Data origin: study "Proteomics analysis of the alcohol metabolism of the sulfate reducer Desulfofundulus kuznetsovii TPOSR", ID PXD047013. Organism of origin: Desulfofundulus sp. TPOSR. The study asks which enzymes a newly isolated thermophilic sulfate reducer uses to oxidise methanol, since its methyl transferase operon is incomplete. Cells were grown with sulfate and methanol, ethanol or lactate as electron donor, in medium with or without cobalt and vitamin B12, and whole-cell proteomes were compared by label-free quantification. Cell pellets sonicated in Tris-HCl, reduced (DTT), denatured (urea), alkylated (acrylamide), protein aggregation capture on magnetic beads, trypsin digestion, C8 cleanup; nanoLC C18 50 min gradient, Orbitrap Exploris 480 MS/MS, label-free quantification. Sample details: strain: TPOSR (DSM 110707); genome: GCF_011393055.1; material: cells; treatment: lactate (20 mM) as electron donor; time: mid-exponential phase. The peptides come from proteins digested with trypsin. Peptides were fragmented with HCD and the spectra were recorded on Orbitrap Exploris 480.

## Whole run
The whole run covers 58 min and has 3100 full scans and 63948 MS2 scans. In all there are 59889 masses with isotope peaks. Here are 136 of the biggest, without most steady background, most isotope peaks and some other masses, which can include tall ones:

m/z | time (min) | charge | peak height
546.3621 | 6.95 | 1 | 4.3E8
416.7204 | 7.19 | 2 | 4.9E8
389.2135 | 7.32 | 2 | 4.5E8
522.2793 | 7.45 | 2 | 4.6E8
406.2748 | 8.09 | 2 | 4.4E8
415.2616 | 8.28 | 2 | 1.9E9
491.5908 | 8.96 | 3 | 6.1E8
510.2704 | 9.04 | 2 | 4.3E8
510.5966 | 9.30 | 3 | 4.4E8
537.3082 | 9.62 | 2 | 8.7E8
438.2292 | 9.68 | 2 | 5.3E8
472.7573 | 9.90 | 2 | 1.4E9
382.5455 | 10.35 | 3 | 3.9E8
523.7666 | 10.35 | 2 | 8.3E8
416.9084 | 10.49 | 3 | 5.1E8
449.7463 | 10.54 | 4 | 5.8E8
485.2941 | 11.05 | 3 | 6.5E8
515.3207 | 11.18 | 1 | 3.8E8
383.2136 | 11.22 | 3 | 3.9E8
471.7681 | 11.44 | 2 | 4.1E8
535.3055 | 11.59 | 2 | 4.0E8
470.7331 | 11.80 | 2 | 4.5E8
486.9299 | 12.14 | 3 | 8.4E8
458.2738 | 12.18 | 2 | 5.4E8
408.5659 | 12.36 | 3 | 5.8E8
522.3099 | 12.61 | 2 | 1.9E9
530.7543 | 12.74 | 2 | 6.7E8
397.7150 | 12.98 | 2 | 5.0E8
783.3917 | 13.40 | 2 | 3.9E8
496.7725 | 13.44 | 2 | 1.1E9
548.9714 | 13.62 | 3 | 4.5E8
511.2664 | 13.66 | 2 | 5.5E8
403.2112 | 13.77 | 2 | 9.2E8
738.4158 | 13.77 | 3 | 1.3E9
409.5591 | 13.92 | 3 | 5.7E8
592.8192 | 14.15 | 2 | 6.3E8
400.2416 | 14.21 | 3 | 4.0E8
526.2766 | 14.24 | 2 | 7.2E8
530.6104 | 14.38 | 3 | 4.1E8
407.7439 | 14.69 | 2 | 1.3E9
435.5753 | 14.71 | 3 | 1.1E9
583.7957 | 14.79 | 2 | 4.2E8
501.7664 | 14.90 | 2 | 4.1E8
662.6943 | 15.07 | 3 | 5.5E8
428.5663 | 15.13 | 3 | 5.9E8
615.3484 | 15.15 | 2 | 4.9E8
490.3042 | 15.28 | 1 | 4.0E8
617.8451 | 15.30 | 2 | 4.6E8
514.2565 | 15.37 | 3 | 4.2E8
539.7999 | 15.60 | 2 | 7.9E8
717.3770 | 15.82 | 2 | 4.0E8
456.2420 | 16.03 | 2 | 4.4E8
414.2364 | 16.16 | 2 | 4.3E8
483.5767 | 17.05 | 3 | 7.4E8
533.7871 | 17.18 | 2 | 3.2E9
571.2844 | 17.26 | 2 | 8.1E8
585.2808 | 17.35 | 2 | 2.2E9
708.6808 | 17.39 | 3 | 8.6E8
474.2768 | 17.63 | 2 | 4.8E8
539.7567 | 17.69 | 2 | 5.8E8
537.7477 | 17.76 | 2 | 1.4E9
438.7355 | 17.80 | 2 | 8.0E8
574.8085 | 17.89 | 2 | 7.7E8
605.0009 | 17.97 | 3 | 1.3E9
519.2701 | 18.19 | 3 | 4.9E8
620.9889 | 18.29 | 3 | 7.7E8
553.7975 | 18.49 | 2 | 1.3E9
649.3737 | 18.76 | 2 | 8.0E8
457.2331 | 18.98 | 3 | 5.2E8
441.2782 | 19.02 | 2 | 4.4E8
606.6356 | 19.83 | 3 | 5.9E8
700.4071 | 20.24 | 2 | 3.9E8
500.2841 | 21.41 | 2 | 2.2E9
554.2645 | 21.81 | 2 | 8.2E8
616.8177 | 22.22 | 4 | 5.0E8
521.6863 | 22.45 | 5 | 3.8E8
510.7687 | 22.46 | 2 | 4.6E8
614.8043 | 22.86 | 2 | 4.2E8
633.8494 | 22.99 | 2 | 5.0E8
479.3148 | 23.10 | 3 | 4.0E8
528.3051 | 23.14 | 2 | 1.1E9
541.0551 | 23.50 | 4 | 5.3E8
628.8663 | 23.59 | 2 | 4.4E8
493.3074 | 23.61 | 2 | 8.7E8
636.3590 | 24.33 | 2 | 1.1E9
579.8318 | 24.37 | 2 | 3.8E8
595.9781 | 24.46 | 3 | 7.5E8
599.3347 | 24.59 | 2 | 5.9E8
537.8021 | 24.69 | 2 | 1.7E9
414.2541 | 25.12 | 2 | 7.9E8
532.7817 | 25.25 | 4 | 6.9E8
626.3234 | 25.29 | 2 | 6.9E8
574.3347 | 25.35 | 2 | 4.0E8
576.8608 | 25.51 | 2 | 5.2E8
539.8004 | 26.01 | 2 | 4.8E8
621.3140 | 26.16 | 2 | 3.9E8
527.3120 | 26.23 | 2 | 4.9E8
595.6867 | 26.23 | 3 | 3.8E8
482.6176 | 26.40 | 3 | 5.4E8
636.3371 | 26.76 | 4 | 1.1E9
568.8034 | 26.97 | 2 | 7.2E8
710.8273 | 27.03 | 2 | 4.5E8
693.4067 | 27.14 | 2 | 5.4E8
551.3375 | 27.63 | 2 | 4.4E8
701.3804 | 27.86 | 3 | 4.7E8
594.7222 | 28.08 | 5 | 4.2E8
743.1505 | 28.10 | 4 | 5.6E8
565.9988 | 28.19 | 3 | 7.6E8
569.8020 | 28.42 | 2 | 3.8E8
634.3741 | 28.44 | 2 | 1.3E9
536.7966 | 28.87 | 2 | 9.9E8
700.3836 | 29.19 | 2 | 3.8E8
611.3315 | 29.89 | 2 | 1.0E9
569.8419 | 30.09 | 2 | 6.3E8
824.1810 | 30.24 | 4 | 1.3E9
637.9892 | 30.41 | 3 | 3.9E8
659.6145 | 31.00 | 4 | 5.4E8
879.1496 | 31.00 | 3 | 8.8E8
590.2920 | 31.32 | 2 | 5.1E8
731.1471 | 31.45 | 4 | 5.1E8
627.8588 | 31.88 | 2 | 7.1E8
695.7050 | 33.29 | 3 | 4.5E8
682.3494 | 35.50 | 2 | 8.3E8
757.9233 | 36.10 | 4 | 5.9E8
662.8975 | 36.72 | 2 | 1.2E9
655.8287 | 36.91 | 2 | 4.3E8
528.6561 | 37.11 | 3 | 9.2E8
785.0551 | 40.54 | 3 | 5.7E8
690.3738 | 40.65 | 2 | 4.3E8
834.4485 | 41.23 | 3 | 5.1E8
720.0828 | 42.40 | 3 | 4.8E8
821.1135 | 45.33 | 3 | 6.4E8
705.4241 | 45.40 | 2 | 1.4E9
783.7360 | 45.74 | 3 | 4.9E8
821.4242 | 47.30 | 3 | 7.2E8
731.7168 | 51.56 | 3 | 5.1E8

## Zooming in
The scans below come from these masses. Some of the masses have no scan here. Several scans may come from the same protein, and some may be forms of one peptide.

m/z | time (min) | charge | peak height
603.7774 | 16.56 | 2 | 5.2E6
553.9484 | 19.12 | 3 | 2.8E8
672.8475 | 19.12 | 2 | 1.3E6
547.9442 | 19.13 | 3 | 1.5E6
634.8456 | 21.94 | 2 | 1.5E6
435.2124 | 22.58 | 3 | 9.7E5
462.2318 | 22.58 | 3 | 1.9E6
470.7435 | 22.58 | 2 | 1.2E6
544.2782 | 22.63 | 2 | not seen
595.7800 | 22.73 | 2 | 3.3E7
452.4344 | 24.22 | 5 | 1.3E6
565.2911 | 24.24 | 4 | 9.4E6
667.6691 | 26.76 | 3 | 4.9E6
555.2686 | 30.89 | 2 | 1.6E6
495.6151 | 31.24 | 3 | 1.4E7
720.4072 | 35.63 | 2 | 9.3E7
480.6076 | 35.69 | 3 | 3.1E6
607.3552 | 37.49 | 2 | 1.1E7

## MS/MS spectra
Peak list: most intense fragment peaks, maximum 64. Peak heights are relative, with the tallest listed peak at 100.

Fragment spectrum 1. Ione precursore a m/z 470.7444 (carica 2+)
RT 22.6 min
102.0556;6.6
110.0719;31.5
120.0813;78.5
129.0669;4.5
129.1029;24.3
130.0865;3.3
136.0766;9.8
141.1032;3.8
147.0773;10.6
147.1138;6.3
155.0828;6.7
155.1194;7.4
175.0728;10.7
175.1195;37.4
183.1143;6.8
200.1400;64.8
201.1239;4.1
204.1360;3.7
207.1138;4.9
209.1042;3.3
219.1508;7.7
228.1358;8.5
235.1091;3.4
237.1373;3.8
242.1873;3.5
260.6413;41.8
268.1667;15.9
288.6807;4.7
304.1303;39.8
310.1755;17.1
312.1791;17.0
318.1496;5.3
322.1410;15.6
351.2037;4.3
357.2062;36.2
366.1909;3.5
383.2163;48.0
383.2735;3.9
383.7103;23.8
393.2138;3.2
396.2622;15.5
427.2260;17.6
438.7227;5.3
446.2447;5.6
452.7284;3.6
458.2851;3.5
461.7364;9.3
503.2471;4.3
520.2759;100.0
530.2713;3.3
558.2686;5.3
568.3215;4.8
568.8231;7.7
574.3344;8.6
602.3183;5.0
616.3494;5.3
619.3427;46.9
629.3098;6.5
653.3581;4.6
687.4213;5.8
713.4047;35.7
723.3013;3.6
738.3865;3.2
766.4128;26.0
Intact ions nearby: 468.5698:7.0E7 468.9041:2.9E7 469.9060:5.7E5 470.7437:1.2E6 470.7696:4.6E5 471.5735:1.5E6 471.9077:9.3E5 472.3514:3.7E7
ID: SSFVHAHR, 99%
From: Iron-sulfur cluster-binding protein (SAMN02745219_00336, A0A1M6B7J8, Desulfofundulus thermosubterraneus)
Peak identities: 110.0719 = immonium H; 120.0813 = immonium F; 147.0773 = a2; 175.0728 = b2; 175.1195 = y1; 207.1138 = internal SF-CO; 209.1042 = internal HA; 235.1091 = internal SF; 237.1373 = internal VH; 260.6413 = y4++; 304.1303 = b3-H2O; 310.1755 = y5++; 312.1791 = y2; 322.1410 = b3; 366.1909 = y3-NH3; 383.2163 = y3; 383.7103 = y6++; 427.2260 = y7++; 461.7364 = prec-H2O++; 503.2471 = y4-NH3; 520.2759 = y4; 530.2713 = a5; 558.2686 = b5; 602.3183 = y5-NH3; 619.3427 = y5; 629.3098 = b6; 766.4128 = y6

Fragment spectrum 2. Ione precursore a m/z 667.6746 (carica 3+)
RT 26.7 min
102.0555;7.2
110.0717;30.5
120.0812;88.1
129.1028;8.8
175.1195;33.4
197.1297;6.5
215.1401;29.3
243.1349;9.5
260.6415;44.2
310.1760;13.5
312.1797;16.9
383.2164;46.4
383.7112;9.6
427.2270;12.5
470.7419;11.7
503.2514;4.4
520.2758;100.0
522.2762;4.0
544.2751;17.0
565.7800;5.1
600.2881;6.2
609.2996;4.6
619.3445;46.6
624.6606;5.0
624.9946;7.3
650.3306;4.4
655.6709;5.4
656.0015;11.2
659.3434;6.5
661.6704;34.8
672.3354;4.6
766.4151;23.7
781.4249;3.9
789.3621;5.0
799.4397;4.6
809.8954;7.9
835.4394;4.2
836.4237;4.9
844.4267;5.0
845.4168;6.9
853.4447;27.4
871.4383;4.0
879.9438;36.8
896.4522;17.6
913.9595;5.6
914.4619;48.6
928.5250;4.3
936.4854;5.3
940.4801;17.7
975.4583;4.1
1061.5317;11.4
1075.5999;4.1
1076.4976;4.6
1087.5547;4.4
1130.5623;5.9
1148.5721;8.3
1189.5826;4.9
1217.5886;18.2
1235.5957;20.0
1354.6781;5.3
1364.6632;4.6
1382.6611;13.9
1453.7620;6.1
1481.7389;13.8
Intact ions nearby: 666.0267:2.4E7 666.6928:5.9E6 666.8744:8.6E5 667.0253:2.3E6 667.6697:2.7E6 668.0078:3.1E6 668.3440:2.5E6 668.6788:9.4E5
Compared with scan 1, the neutral mass is about 1060.53 Da heavier. Shared peaks include scan 1's y3, y4, y4++, y5, y5++, y6, y6++ and y7++. Moved by the same mass: scan 1's b2 to 1235.5957 (b11 here), b3 to 1382.6611 (b12 here).
ID: ELAERVTDFSSFVHAHR, 99%
From: Iron-sulfur cluster-binding protein (SAMN02745219_00336, A0A1M6B7J8, Desulfofundulus thermosubterraneus)
Peak identities: 102.0555 = a1; 110.0717 = immonium H; 120.0812 = immonium F; 175.1195 = y1; 215.1401 = a2; 243.1349 = b2; 260.6415 = y4++; 310.1760 = y5++; 312.1797 = y2; 383.2164 = y3; 383.7112 = y6++; 427.2270 = y7++; 470.7419 = y8++; 503.2514 = y4-NH3; 520.2758 = y4; 544.2751 = y9++; 565.7800 = b10-H2O++; 609.2996 = b11-H2O++; 619.3445 = y5; 624.6606 = y16+++; 624.9946 = y16+++ iso1; 661.6704 = prec-H2O+++; 766.4151 = y6; 781.4249 = b7-H2O; 799.4397 = b7; 809.8954 = b14++; 835.4394 = y7-H2O; 836.4237 = y7-NH3; 844.4267 = y14++; 845.4168 = b15++; 853.4447 = y7; 879.9438 = y15++; 896.4522 = b8-H2O; 914.4619 = b8; 936.4854 = y16++; 940.4801 = y8; 1061.5317 = b9; 1087.5547 = y9; 1130.5623 = b10-H2O; 1148.5721 = b10; 1217.5886 = b11-H2O; 1235.5957 = b11; 1354.6781 = a12; 1364.6632 = b12-H2O; 1382.6611 = b12; 1481.7389 = b13

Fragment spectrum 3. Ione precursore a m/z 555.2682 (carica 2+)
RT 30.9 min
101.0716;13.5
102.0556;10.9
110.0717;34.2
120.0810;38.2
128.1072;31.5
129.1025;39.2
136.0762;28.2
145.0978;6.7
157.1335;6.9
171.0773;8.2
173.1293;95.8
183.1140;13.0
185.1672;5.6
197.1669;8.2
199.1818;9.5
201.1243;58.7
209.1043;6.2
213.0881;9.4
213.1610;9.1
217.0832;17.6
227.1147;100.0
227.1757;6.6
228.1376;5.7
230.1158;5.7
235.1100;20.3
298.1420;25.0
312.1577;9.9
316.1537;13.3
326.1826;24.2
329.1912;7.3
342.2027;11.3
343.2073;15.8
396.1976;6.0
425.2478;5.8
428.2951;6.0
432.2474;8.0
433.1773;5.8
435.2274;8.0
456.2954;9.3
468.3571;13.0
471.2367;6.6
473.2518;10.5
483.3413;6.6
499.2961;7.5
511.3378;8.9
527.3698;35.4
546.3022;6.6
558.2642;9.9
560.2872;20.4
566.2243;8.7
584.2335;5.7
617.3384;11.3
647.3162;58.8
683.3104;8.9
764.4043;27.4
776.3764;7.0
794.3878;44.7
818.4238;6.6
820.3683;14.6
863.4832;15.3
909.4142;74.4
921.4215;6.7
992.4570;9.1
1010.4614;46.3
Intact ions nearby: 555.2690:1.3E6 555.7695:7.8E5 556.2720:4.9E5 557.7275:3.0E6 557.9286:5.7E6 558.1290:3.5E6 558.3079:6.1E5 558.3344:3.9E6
ID: VTDFSSFVHA, 99%
From: Iron-sulfur cluster-binding protein (SAMN02745219_00336, A0A1M6B7J8, Desulfofundulus thermosubterraneus)
Peak identities: 110.0717 = immonium H; 120.0810 = immonium F; 173.1293 = a2; 183.1140 = b2-H2O; 201.1243 = b2; 209.1043 = y2-H2O; 217.0832 = internal TD; 227.1147 = y2; 235.1100 = internal FS; 298.1420 = b3-H2O; 316.1537 = b3; 326.1826 = y3; 471.2367 = internal SFVH; 473.2518 = y4; 560.2872 = y5; 647.3162 = y6; 776.3764 = y7-H2O; 794.3878 = y7; 909.4142 = y8; 992.4570 = y9-H2O; 1010.4614 = y9

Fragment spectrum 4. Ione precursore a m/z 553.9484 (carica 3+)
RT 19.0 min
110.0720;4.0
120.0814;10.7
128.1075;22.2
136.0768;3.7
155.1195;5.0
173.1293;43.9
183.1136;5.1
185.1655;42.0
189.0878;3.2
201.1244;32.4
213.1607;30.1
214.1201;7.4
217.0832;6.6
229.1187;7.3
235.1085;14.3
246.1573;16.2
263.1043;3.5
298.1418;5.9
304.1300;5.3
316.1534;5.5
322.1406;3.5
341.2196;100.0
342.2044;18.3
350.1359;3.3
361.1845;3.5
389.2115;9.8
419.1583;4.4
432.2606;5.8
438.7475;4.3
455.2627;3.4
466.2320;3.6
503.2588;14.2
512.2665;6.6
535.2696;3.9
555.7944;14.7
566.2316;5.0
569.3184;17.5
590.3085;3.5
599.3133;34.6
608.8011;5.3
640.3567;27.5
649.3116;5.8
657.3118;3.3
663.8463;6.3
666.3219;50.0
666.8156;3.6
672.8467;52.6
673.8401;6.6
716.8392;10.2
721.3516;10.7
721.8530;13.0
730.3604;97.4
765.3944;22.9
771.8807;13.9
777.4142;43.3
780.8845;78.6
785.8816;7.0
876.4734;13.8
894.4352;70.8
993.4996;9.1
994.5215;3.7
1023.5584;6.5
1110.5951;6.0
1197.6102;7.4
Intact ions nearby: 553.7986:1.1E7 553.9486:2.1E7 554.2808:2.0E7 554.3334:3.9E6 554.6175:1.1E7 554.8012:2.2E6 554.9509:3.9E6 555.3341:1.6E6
Compared with scan 3, this peptide measures about 550.30 Da heavier. Shared peaks include scan 3's b2 and b3. Moved by the same mass: scan 3's y2 to 777.4142 (y6 here), y4 to 1023.5584 (y8 here), y5 to 1110.5951 (y9 here), y6 to 1197.6102 (y10 here).
ID: VTDFSSFVHAHREK, 99%
From: Iron-sulfur cluster-binding protein (SAMN02745219_00336, A0A1M6B7J8, Desulfofundulus thermosubterraneus)
Peak identities: 110.0720 = immonium H; 120.0814 = immonium F; 173.1293 = a2; 183.1136 = b2-H2O; 189.0878 = internal TD-CO; 201.1244 = b2; 217.0832 = internal TD; 235.1085 = internal FS; 263.1043 = internal DF; 298.1418 = b3-H2O; 304.1300 = internal FSS-H2O; 316.1534 = b3; 322.1406 = internal FSS; 350.1359 = internal DFS; 389.2115 = y6++; 432.2606 = y3; 438.7475 = y7++; 555.7944 = y9++; 569.3184 = y4; 590.3085 = y10-H2O++; 599.3133 = y10++; 640.3567 = y5; 663.8463 = y11-H2O++; 672.8467 = y11++; 721.3516 = y12-H2O++; 721.8530 = y12-NH3++; 730.3604 = y12++; 771.8807 = y13-H2O++; 777.4142 = y6; 780.8845 = y13++; 1023.5584 = y8; 1110.5951 = y9; 1197.6102 = y10

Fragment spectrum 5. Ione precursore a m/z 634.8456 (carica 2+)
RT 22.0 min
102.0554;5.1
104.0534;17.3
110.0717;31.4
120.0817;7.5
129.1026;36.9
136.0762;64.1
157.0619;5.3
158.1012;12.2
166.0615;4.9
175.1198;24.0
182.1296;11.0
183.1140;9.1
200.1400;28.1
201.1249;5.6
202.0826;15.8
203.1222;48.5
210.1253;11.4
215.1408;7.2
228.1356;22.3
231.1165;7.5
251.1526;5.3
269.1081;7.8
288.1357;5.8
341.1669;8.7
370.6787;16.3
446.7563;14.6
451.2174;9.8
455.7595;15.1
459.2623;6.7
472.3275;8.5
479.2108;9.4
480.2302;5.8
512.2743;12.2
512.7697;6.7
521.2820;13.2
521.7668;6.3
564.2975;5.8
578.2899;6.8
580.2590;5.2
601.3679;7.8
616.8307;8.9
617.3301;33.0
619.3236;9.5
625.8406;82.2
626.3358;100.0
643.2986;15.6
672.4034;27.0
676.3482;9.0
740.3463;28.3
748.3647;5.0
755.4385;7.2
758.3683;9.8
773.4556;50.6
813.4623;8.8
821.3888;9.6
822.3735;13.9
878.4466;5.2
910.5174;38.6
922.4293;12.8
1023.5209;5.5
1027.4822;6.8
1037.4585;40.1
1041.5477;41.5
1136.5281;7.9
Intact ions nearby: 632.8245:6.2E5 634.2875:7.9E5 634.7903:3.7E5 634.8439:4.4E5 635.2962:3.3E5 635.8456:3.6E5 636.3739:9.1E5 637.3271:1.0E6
ID: QVMHTAEILAR, 99%
From: Iron-sulfur cluster-binding protein (SAMN02745219_00336, A0A1M6B7J8, Desulfofundulus thermosubterraneus)
Peak identities: 102.0554 = immonium E; 104.0534 = immonium M; 110.0717 = immonium H; 175.1198 = y1; 200.1400 = a2; 203.1222 = internal VM-CO; 210.1253 = b2-H2O; 228.1356 = b2; 231.1165 = internal VM; 269.1081 = internal MH; 341.1669 = b3-H2O; 446.7563 = y8-H2O++; 455.7595 = y8++; 472.3275 = y4; 479.2108 = b4-NH3; 512.2743 = b9++; 512.7697 = y9-NH3++; 521.2820 = y9++; 580.2590 = b5-NH3; 601.3679 = y5; 625.8406 = prec-H2O++; 626.3358 = prec-NH3++; 672.4034 = y6; 755.4385 = y7-H2O; 773.4556 = y7; 910.5174 = y8; 1023.5209 = b9; 1041.5477 = y9

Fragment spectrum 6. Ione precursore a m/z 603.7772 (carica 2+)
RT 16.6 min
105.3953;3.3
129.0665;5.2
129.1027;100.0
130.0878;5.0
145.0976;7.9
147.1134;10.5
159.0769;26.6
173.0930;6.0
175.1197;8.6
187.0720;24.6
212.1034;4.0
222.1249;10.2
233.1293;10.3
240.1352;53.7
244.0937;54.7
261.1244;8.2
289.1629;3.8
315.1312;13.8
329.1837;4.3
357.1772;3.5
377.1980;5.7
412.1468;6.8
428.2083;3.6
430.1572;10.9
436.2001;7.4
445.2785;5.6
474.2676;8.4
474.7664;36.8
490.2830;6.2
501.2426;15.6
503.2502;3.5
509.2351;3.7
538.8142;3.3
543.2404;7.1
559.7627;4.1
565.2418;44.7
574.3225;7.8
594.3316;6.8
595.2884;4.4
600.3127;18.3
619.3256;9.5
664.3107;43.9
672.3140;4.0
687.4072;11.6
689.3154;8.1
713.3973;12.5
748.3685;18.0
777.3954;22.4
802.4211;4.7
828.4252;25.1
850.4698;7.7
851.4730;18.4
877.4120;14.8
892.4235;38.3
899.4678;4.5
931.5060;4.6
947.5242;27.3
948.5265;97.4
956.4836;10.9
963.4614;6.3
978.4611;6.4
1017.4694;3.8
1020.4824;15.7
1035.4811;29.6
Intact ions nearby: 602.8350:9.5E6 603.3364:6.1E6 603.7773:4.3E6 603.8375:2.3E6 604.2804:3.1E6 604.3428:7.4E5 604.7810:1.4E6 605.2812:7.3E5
ID: DAGADLVEM[Oxidation]NR, 99%
From: Iron-sulfur cluster-binding protein (SAMN02745219_00336, A0A1M6B7J8, Desulfofundulus thermosubterraneus)
Peak identities: 159.0769 = a2; 175.1197 = y1; 187.0720 = b2; 244.0937 = b3; 289.1629 = y2; 315.1312 = b4; 357.1772 = internal GADL; 412.1468 = b5-H2O; 430.1572 = b5; 436.2001 = y3; 501.2426 = y4-CH4SO; 543.2404 = b6; 565.2418 = y4; 600.3127 = y5-CH4SO; 664.3107 = y5; 713.3973 = y6-CH4SO; 777.3954 = y6; 828.4252 = y7-CH4SO; 892.4235 = y7; 899.4678 = y8-CH4SO; 956.4836 = y9-CH4SO; 963.4614 = y8; 1020.4824 = y9
Likely interfering peptide: EKPYIENAIK (2+, m/z 602.83): 147.1134 = y1; 445.2785 = y4; 574.3225 = y5; 687.4072 = y6; 850.4698 = y7; 947.5242 = y8

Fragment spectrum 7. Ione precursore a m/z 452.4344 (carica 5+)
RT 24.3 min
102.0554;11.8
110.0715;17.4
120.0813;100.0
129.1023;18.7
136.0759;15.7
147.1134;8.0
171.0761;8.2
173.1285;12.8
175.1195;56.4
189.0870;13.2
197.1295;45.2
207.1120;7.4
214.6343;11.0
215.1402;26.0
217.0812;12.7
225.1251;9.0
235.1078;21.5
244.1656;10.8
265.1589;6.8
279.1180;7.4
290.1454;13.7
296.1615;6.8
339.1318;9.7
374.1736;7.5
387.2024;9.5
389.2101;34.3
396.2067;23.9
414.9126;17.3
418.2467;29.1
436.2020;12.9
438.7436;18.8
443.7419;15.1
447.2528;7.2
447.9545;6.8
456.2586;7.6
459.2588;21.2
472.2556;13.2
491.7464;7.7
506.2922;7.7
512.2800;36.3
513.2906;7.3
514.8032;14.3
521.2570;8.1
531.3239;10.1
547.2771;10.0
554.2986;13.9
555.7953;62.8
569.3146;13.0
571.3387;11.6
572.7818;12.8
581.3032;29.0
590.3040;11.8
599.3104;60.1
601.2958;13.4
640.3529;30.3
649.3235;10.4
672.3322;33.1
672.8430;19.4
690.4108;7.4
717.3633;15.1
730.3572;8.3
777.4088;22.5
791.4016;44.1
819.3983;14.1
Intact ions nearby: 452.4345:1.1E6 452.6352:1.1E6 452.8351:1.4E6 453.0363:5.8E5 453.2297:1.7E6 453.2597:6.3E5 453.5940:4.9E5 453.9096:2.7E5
Against scan 2, this peptide measures about 257.13 Da heavier. Moved by the same mass, divided by the ion's charge: that scan's y2 to 569.3146 (y4 here), y3 to 640.3529 (y5 here), y4 to 777.4088 (y6 here), y4++ to 389.2101 (y6++ here), y5++ to 438.7436 (y7++ here).
ID: ELAERVTDFSSFVHAHREK, 99%
From: Iron-sulfur cluster-binding protein (SAMN02745219_00336, A0A1M6B7J8, Desulfofundulus thermosubterraneus)
Peak identities: 102.0554 = a1; 110.0715 = immonium H; 120.0813 = immonium F; 129.1023 = y1-H2O; 147.1134 = y1; 189.0870 = internal TD-CO; 207.1120 = internal FS-CO; 215.1402 = a2; 217.0812 = internal TD; 225.1251 = b2-H2O; 235.1078 = internal FS; 296.1615 = b3-H2O; 389.2101 = y6++; 438.7436 = y7++; 456.2586 = internal AERV; 512.2800 = y8++; 547.2771 = y9-NH3++; 555.7953 = y9++; 569.3146 = y4; 581.3032 = b5-H2O; 590.3040 = y10-H2O++; 599.3104 = b5; 640.3529 = y5; 672.8430 = y11++; 730.3572 = y12++; 777.4088 = y6

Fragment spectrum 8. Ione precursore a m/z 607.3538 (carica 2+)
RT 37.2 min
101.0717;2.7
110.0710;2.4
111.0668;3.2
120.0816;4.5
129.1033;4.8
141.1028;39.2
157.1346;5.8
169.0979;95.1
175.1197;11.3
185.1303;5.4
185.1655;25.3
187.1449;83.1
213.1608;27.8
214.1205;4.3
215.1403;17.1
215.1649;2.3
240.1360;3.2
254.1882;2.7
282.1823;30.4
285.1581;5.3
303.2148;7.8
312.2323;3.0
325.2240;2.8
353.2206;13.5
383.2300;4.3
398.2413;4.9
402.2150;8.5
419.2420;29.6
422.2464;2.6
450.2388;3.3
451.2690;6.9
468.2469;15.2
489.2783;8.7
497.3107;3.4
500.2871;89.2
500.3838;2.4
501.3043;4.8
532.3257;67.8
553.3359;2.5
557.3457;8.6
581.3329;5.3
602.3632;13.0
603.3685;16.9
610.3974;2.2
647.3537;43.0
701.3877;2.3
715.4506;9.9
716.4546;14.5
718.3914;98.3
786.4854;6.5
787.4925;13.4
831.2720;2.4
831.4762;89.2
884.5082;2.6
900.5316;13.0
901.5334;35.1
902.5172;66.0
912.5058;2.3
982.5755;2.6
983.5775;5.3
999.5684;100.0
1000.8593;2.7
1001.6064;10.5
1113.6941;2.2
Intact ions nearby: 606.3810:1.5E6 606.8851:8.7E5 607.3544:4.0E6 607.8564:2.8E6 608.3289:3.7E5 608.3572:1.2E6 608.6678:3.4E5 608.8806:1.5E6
ID: TLPAIADIPFR, 99%
From: Iron-sulfur cluster-binding protein (SAMN02745219_00336, A0A1M6B7J8, Desulfofundulus thermosubterraneus)
Peak identities: 120.0816 = immonium F; 141.1028 = internal PA-CO; 157.1346 = internal AI-CO; 169.0979 = internal PA; 175.1197 = y1; 185.1303 = internal AI; 187.1449 = a2; 215.1403 = b2; 282.1823 = internal LPA; 353.2206 = internal PAIA; 383.2300 = b4; 402.2150 = y3-NH3; 419.2420 = y3; 468.2469 = internal PAIAD; 500.2871 = y9++; 532.3257 = y4; 581.3329 = internal PAIADI; 647.3537 = y5; 718.3914 = y6; 831.4762 = y7; 884.5082 = y8-H2O; 902.5172 = y8; 999.5684 = y9

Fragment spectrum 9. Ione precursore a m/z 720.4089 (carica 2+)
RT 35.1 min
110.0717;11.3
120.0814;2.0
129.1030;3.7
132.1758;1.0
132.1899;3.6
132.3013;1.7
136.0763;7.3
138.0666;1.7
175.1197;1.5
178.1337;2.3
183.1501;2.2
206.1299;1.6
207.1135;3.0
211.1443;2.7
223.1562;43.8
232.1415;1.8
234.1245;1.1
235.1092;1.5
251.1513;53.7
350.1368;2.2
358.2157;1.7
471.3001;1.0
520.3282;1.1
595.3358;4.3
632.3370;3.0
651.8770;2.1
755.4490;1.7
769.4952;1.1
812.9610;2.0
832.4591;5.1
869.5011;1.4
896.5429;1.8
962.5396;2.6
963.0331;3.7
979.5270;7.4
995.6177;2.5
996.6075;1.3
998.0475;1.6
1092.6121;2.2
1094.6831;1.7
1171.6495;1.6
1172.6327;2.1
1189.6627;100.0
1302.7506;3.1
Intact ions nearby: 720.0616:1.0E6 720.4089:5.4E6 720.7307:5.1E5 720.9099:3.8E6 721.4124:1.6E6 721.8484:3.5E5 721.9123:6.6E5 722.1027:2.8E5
ID: HLPLFLSGLTEGR, 99%
From: Iron-sulfur cluster-binding protein (SAMN02745219_00336, A0A1M6B7J8, Desulfofundulus thermosubterraneus)
Peak identities: 110.0717 = immonium H; 120.0814 = immonium F; 175.1197 = y1; 183.1501 = internal LP-CO; 211.1443 = internal LP; 223.1562 = a2; 232.1415 = y2; 251.1513 = b2; 358.2157 = internal PLF; 471.3001 = internal LPLF; 595.3358 = y11++; 632.3370 = y6; 651.8770 = y12++; 832.4591 = y8; 979.5270 = y9; 1092.6121 = y10; 1171.6495 = y11-H2O; 1172.6327 = y11-NH3; 1189.6627 = y11; 1302.7506 = y12

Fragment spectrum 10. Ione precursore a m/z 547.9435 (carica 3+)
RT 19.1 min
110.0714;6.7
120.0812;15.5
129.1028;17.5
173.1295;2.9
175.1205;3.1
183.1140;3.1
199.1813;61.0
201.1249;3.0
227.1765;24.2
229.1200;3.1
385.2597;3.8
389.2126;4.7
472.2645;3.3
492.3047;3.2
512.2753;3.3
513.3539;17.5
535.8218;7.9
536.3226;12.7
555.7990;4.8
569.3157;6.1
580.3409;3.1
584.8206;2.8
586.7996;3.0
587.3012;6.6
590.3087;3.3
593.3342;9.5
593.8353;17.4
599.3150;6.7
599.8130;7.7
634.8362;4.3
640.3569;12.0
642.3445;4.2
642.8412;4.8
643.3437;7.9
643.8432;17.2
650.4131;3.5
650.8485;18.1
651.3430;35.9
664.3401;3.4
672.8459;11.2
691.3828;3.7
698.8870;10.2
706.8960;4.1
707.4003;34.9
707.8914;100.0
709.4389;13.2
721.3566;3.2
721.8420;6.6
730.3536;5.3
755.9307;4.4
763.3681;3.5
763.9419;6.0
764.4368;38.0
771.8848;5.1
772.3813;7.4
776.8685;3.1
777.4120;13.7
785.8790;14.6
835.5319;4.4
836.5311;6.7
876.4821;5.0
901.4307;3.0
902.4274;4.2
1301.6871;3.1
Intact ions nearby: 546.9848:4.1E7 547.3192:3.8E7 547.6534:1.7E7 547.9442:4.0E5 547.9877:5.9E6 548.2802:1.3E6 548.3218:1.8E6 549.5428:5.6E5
Compared with scan 4, the neutral mass is about 18.01 Da lighter. The peaks in common include that scan's b2, y4, y5, y6, y6++, y9++, y10++ and y11++. Shifted by that mass, divided by the ion's charge: scan 4's y12++ to 721.3566, y13++ to 771.8848.
ID: VTD[Dehydrated]FSSFVHAHREK, 75% or VT[Dehydrated]DFSSFVHAHREK, 15%
Localization is not certain.
From: Iron-sulfur cluster-binding protein (SAMN02745219_00336, A0A1M6B7J8, Desulfofundulus thermosubterraneus)
Peak identities (first sequence): 110.0714 = immonium H; 120.0812 = immonium F; 129.1028 = y1-H2O; 173.1295 = a2; 183.1140 = b2-H2O; 201.1249 = b2; 389.2126 = y6++; 512.2753 = y8++; 555.7990 = y9++; 569.3157 = y4; 590.3087 = y10-H2O++; 599.3150 = y10++; 599.8130 = y10++ iso1; 640.3569 = y5; 664.3401 = y11-NH3++; 672.8459 = y11++; 721.3566 = y12++; 763.3681 = y13-NH3++; 771.8848 = y13++; 772.3813 = y13++ iso1; 777.4120 = y6; 876.4821 = y7

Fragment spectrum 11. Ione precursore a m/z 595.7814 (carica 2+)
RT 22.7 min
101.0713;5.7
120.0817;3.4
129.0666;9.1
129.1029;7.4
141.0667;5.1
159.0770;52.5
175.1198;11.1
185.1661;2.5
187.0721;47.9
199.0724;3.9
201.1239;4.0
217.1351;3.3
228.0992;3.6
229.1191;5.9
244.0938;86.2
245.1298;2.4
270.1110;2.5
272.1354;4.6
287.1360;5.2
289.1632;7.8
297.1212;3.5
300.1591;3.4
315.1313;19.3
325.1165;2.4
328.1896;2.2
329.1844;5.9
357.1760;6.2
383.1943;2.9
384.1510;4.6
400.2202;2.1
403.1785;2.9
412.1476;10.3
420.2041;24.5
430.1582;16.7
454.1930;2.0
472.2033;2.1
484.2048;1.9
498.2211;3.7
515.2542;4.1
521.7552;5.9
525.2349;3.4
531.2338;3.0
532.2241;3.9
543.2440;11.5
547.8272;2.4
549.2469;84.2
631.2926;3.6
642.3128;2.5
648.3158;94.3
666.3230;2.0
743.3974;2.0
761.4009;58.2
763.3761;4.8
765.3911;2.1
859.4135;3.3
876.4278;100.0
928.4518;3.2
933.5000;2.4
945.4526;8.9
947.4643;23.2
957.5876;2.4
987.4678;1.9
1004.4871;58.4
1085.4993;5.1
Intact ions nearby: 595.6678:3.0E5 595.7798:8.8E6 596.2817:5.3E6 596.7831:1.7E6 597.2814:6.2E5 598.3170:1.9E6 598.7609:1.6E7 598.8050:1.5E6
Compared with scan 6, this peptide measures about 15.99 Da lighter. The peaks in common include scan 6's b2, b3, b4, b5, b6, y1 and y2. Moved by the same mass: scan 6's y3 to 420.2041, y4 to 549.2469, y5 to 648.3158, y6 to 761.4009, y7 to 876.4278.
ID: DAGADLVEMNR, 99%
From: Iron-sulfur cluster-binding protein (SAMN02745219_00336, A0A1M6B7J8, Desulfofundulus thermosubterraneus)
Peak identities: 101.0713 = internal AG-CO; 129.0666 = internal AG; 159.0770 = a2; 175.1198 = y1; 187.0721 = b2; 201.1239 = internal DL-CO; 229.1191 = internal DL; 244.0938 = b3; 272.1354 = y2-NH3; 287.1360 = a4; 289.1632 = y2; 297.1212 = b4-H2O; 300.1591 = internal ADL; 315.1313 = b4; 328.1896 = internal DLV; 357.1760 = internal GADL; 403.1785 = y3-NH3; 412.1476 = b5-H2O; 420.2041 = y3; 430.1582 = b5; 525.2349 = b6-H2O; 531.2338 = y4-H2O; 532.2241 = y4-NH3; 543.2440 = b6; 549.2469 = y4; 631.2926 = y5-NH3; 642.3128 = b7; 648.3158 = y5; 743.3974 = y6-H2O; 761.4009 = y6; 876.4278 = y7; 947.4643 = y8; 987.4678 = y9-NH3; 1004.4871 = y9

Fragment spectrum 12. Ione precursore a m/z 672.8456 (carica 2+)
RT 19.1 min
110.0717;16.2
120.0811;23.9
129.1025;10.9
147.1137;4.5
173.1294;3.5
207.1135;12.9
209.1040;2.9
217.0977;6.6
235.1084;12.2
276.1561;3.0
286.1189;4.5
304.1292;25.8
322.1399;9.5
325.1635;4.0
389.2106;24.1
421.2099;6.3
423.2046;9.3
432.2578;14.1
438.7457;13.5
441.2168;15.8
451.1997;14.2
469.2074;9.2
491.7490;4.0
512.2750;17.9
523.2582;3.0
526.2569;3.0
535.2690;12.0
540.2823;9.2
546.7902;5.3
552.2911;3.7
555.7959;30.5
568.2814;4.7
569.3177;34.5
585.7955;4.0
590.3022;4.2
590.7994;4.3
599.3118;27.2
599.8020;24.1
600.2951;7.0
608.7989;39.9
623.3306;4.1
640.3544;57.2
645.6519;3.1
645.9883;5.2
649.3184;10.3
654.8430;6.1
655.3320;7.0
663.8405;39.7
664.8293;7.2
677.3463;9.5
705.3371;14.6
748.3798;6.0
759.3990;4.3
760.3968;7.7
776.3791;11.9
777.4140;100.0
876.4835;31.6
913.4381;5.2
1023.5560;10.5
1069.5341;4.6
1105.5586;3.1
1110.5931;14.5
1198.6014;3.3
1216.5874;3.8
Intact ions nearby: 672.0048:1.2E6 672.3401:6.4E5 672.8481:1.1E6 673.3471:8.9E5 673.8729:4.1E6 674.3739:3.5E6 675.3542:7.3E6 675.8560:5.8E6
Against scan 4, the neutral mass is about 315.15 Da lighter. The two peak together, so the shorter may have broken off the longer in the ion source. Shared peaks include scan 4's y5, y6, y6++, y7++, y8, y9, y9++ and y10++.
ID: FSSFVHAHREK, 99%
From: Iron-sulfur cluster-binding protein (SAMN02745219_00336, A0A1M6B7J8, Desulfofundulus thermosubterraneus)
Peak identities: 110.0717 = immonium H; 120.0811 = immonium F; 129.1025 = y1-H2O; 147.1137 = y1; 207.1135 = a2; 209.1040 = internal HA; 217.0977 = b2-H2O; 235.1084 = b2; 276.1561 = y2; 304.1292 = b3-H2O; 322.1399 = b3; 389.2106 = y6++; 421.2099 = internal SSFV; 432.2578 = y3; 438.7457 = y7++; 441.2168 = a4; 451.1997 = b4-H2O; 469.2074 = b4; 512.2750 = y8++; 535.2690 = b9++; 540.2823 = a5; 546.7902 = y9-H2O++; 552.2911 = y4-NH3; 555.7959 = y9++; 568.2814 = b5; 569.3177 = y4; 590.3022 = y10-H2O++; 590.7994 = y10-NH3++; 599.3118 = y10++; 623.3306 = y5-NH3; 640.3544 = y5; 663.8405 = prec-H2O++; 677.3463 = a6; 705.3371 = b6; 748.3798 = a7; 759.3990 = y6-H2O; 760.3968 = y6-NH3; 776.3791 = b7; 777.4140 = y6; 876.4835 = y7; 913.4381 = b8; 1023.5560 = y8; 1069.5341 = b9; 1110.5931 = y9

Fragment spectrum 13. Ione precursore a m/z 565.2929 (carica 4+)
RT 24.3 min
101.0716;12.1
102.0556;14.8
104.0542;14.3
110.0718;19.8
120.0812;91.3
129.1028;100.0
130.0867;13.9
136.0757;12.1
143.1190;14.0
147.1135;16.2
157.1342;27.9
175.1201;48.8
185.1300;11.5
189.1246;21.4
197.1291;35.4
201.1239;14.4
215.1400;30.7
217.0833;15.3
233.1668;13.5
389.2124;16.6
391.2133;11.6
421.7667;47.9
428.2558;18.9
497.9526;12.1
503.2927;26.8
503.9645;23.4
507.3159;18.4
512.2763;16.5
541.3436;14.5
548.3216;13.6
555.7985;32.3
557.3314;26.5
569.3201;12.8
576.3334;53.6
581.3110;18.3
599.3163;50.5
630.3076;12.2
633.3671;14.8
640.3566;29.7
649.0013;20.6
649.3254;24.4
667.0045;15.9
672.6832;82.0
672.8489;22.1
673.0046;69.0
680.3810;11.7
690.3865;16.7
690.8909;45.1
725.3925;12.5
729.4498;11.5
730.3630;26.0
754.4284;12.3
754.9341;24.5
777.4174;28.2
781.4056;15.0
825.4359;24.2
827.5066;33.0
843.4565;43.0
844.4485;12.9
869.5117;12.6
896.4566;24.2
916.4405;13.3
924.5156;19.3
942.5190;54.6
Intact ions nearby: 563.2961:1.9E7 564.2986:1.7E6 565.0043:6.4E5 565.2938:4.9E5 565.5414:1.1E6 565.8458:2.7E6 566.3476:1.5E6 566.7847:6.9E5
The same neutral mass as scan 7, at another charge and at about the same time. Shared peaks include scan 7's y4, y5, y6, y6++, y8++, y9++, y11++ and y12++.
ID: ELAERVTDFSSFVHAHREK, 99%
From: Iron-sulfur cluster-binding protein (SAMN02745219_00336, A0A1M6B7J8, Desulfofundulus thermosubterraneus)
Peak identities: 102.0556 = a1; 110.0718 = immonium H; 120.0812 = immonium F; 129.1028 = y1-H2O; 130.0867 = y1-NH3; 147.1135 = y1; 215.1400 = a2; 389.2124 = y6++; 391.2133 = b7-H2O++; 512.2763 = y8++; 555.7985 = y9++; 569.3201 = y4; 581.3110 = b5-H2O; 599.3163 = b5; 640.3566 = y5; 649.0013 = y16+++; 672.6832 = y17+++; 672.8489 = y11++; 680.3810 = b6-H2O; 730.3630 = y12++; 777.4174 = y6; 896.4566 = b8-H2O

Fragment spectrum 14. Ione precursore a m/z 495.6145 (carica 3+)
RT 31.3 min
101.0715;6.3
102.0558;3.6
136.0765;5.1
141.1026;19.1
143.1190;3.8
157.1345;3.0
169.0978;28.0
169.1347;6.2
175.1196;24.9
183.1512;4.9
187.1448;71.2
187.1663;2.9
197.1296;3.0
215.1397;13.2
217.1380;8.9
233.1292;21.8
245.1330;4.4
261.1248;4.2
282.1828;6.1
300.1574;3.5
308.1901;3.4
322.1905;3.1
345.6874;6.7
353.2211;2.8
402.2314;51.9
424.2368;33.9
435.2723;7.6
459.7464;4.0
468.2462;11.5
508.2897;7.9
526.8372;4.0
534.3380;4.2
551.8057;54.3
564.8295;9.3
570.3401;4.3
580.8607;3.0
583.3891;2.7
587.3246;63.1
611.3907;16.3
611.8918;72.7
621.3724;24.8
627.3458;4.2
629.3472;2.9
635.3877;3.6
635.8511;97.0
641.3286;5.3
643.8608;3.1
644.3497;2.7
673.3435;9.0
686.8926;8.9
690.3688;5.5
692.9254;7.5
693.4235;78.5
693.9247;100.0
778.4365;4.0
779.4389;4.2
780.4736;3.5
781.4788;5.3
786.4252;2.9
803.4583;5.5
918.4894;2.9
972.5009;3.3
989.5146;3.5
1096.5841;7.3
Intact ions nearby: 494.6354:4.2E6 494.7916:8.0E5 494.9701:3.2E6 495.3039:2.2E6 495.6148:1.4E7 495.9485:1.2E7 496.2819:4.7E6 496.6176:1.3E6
Against scan 8, the neutral mass is about 271.13 Da heavier. Recurring here: that scan's b2 and y1. Shifted by that mass, divided by the ion's charge: that scan's y3 to 690.3688 (y5 here), y4 to 803.4583 (y6 here), y5 to 918.4894 (y7 here), y6 to 989.5146 (y8 here), y9++ to 635.8511 (y11++ here).
ID: TLPAIADIPFRDR, 99%
From: Iron-sulfur cluster-binding protein (SAMN02745219_00336, A0A1M6B7J8, Desulfofundulus thermosubterraneus)
Peak identities: 141.1026 = internal PA-CO; 169.0978 = internal PA; 175.1196 = y1; 187.1448 = a2; 197.1296 = b2-H2O; 215.1397 = b2; 282.1828 = internal LPA; 300.1574 = internal IAD; 345.6874 = y5++; 353.2211 = internal PAIA; 402.2314 = y6++; 424.2368 = y11+++; 459.7464 = y7++; 468.2462 = internal PAIAD; 551.8057 = y9++; 587.3246 = y10++; 635.8511 = y11++; 673.3435 = y5-NH3; 690.3688 = y5; 786.4252 = y6-NH3; 803.4583 = y6; 918.4894 = y7; 972.5009 = y8-NH3; 989.5146 = y8

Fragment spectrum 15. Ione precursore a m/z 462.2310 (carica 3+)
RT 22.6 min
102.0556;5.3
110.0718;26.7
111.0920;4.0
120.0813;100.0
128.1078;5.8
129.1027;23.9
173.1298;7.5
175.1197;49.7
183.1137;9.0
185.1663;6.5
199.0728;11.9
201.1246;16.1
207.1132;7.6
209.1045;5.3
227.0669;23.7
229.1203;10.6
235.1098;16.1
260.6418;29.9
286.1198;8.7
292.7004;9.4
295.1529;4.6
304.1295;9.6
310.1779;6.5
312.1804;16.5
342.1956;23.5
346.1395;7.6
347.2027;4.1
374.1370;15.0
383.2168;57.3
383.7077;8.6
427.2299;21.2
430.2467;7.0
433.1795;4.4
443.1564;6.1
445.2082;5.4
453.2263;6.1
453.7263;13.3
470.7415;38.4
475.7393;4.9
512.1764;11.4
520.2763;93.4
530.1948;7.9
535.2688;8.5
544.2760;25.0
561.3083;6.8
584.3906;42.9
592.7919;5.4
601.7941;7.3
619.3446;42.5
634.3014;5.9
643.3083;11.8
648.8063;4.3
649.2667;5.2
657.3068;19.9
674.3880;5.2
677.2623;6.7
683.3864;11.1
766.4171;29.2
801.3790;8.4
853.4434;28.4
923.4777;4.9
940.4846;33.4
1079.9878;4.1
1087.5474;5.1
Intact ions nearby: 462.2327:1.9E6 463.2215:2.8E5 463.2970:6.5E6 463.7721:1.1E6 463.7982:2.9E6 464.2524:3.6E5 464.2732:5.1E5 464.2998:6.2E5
Against scan 4, the neutral mass is about 275.15 Da lighter. Shared peaks include scan 4's b2. Shifted by that mass, divided by the ion's charge: scan 4's y12++ to 592.7919 (y10++ here), y13++ to 643.3083 (y11++ here).
ID: VTD[Dehydrated]FSSFVHAHR, 70% or VT[Dehydrated]DFSSFVHAHR, 20%
Localization is not certain.
From: Iron-sulfur cluster-binding protein (SAMN02745219_00336, A0A1M6B7J8, Desulfofundulus thermosubterraneus)
Peak identities (first sequence): 110.0718 = immonium H; 120.0813 = immonium F; 173.1298 = a2; 175.1197 = y1; 183.1137 = b2-H2O; 199.0728 = internal TD[Dehydrated]; 201.1246 = b2; 207.1132 = internal FS-CO; 209.1045 = internal HA; 235.1098 = internal FS; 260.6418 = y4++; 295.1529 = y2-NH3; 310.1779 = y5++; 312.1804 = y2; 346.1395 = internal TD[Dehydrated]F; 383.2168 = y3; 383.7077 = y6++; 427.2299 = y7++; 445.2082 = b4; 470.7415 = y8++; 520.2763 = y4; 535.2688 = y9-H2O++; 544.2760 = y9++; 592.7919 = y10++; 619.3446 = y5; 634.3014 = y11-H2O++; 643.3083 = y11++; 766.4171 = y6; 853.4434 = y7; 940.4846 = y8; 1087.5474 = y9

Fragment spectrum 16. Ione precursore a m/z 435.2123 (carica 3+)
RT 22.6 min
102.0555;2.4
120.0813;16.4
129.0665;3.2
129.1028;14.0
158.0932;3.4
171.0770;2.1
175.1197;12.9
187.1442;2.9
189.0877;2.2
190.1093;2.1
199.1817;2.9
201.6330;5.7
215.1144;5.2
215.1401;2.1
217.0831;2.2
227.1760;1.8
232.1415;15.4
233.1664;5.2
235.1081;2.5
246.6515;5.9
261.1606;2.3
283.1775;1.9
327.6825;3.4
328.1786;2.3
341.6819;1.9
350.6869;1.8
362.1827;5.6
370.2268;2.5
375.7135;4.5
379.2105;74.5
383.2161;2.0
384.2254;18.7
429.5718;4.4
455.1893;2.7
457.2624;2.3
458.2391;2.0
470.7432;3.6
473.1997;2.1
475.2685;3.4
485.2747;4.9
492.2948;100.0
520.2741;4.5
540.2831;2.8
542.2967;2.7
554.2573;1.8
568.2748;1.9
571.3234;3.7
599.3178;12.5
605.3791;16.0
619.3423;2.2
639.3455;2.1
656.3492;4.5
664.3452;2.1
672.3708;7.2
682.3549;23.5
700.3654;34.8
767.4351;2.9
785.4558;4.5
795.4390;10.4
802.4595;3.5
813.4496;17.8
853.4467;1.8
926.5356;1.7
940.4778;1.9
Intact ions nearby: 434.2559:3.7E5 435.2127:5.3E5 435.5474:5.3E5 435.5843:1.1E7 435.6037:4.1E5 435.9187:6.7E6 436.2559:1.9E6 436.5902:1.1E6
Compared with scan 1, the neutral mass is about 363.14 Da heavier. The two peak together, so the shorter may have broken off the longer in the ion source. The peaks in common include scan 1's y1, y3, y4 and y5.
ID: TDFSSFVHAHR, 90%
From: Iron-sulfur cluster-binding protein (SAMN02745219_00336, A0A1M6B7J8, Desulfofundulus thermosubterraneus)
Peak identities: 120.0813 = immonium F; 158.0932 = y1-NH3; 175.1197 = y1; 189.0877 = a2; 217.0831 = b2; 383.2161 = y3; 470.7432 = y8++; 520.2741 = y4; 619.3423 = y5; 853.4467 = y7; 940.4778 = y8

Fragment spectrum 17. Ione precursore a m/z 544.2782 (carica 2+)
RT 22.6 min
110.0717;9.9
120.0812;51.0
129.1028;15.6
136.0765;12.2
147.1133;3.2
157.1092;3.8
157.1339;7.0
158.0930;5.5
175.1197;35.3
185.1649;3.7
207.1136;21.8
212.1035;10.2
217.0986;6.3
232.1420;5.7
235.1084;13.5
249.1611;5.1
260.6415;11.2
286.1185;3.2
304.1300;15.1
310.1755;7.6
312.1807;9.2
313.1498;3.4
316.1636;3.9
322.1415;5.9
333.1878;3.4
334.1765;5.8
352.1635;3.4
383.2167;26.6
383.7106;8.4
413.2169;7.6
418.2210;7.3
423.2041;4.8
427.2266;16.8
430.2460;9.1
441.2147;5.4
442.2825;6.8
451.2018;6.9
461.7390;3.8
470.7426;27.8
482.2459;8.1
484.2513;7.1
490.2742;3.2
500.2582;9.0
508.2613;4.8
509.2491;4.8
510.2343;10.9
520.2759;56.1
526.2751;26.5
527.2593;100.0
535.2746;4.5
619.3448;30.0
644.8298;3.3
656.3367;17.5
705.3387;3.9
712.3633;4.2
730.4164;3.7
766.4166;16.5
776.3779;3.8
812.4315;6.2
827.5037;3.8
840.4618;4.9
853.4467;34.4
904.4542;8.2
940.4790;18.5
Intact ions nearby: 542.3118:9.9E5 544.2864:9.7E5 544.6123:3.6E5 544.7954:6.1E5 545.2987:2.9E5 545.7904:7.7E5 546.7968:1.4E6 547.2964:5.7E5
Compared with scan 1, the neutral mass is about 147.07 Da heavier. Shared peaks include that scan's y3, y4, y4++, y5, y5++, y6, y6++ and y7++. Moved by the same mass: that scan's b2 to 322.1415 (b3 here), b5 to 705.3387 (b6 here), b6 to 776.3779 (b7 here).
ID: FSSFVHAHR, 99%
From: Iron-sulfur cluster-binding protein (SAMN02745219_00336, A0A1M6B7J8, Desulfofundulus thermosubterraneus)
Peak identities: 110.0717 = immonium H; 120.0812 = immonium F; 157.1092 = y1-H2O; 158.0930 = y1-NH3; 175.1197 = y1; 207.1136 = a2; 217.0986 = b2-H2O; 235.1084 = b2; 260.6415 = y4++; 304.1300 = b3-H2O; 310.1755 = y5++; 312.1807 = y2; 322.1415 = b3; 334.1765 = internal SFV; 383.2167 = y3; 383.7106 = y6++; 418.2210 = y7-H2O++; 427.2266 = y7++; 451.2018 = b4-H2O; 461.7390 = y8-H2O++; 470.7426 = y8++; 520.2759 = y4; 535.2746 = prec-H2O++; 619.3448 = y5; 705.3387 = b6; 766.4166 = y6; 776.3779 = b7; 853.4467 = y7; 940.4790 = y8

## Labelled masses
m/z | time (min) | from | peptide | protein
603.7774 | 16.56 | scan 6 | DAGADLVEM[Oxidation]NR | Iron-sulfur cluster-binding protein (A0A1M6B7J8)
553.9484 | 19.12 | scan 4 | VTDFSSFVHAHREK | Iron-sulfur cluster-binding protein (A0A1M6B7J8)
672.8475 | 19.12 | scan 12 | FSSFVHAHREK | Iron-sulfur cluster-binding protein (A0A1M6B7J8)
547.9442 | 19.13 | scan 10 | VTD[Dehydrated]FSSFVHAHREK (site uncertain) | Iron-sulfur cluster-binding protein (A0A1M6B7J8)
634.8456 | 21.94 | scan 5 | QVMHTAEILAR | Iron-sulfur cluster-binding protein (A0A1M6B7J8)
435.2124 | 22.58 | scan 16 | TDFSSFVHAHR | Iron-sulfur cluster-binding protein (A0A1M6B7J8)
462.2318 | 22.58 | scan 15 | VTD[Dehydrated]FSSFVHAHR (site uncertain) | Iron-sulfur cluster-binding protein (A0A1M6B7J8)
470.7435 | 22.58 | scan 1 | SSFVHAHR | Iron-sulfur cluster-binding protein (A0A1M6B7J8)
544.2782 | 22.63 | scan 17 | FSSFVHAHR | Iron-sulfur cluster-binding protein (A0A1M6B7J8)
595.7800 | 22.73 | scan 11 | DAGADLVEMNR | Iron-sulfur cluster-binding protein (A0A1M6B7J8)
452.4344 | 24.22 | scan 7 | ELAERVTDFSSFVHAHREK | Iron-sulfur cluster-binding protein (A0A1M6B7J8)
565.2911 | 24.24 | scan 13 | ELAERVTDFSSFVHAHREK | Iron-sulfur cluster-binding protein (A0A1M6B7J8)
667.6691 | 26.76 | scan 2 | ELAERVTDFSSFVHAHR | Iron-sulfur cluster-binding protein (A0A1M6B7J8)
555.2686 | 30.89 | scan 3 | VTDFSSFVHA | Iron-sulfur cluster-binding protein (A0A1M6B7J8)
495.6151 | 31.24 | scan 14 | TLPAIADIPFRDR | Iron-sulfur cluster-binding protein (A0A1M6B7J8)
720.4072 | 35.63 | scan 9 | HLPLFLSGLTEGR | Iron-sulfur cluster-binding protein (A0A1M6B7J8)
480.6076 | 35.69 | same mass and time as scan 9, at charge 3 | HLPLFLSGLTEGR | Iron-sulfur cluster-binding protein (A0A1M6B7J8)
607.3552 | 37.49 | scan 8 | TLPAIADIPFR | Iron-sulfur cluster-binding protein (A0A1M6B7J8)

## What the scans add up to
- Scans 1, 2, 3, 4, 5, 6, 7, 8, 9, 10, 11, 12, 13, 14, 15, 16 and 17: 14 peptides of Iron-sulfur cluster-binding protein (SAMN02745219_00336, A0A1M6B7J8, Desulfofundulus thermosubterraneus). These scans cover residues 434-459, 575-593, 629-639 and 700-710 of its 718 residues.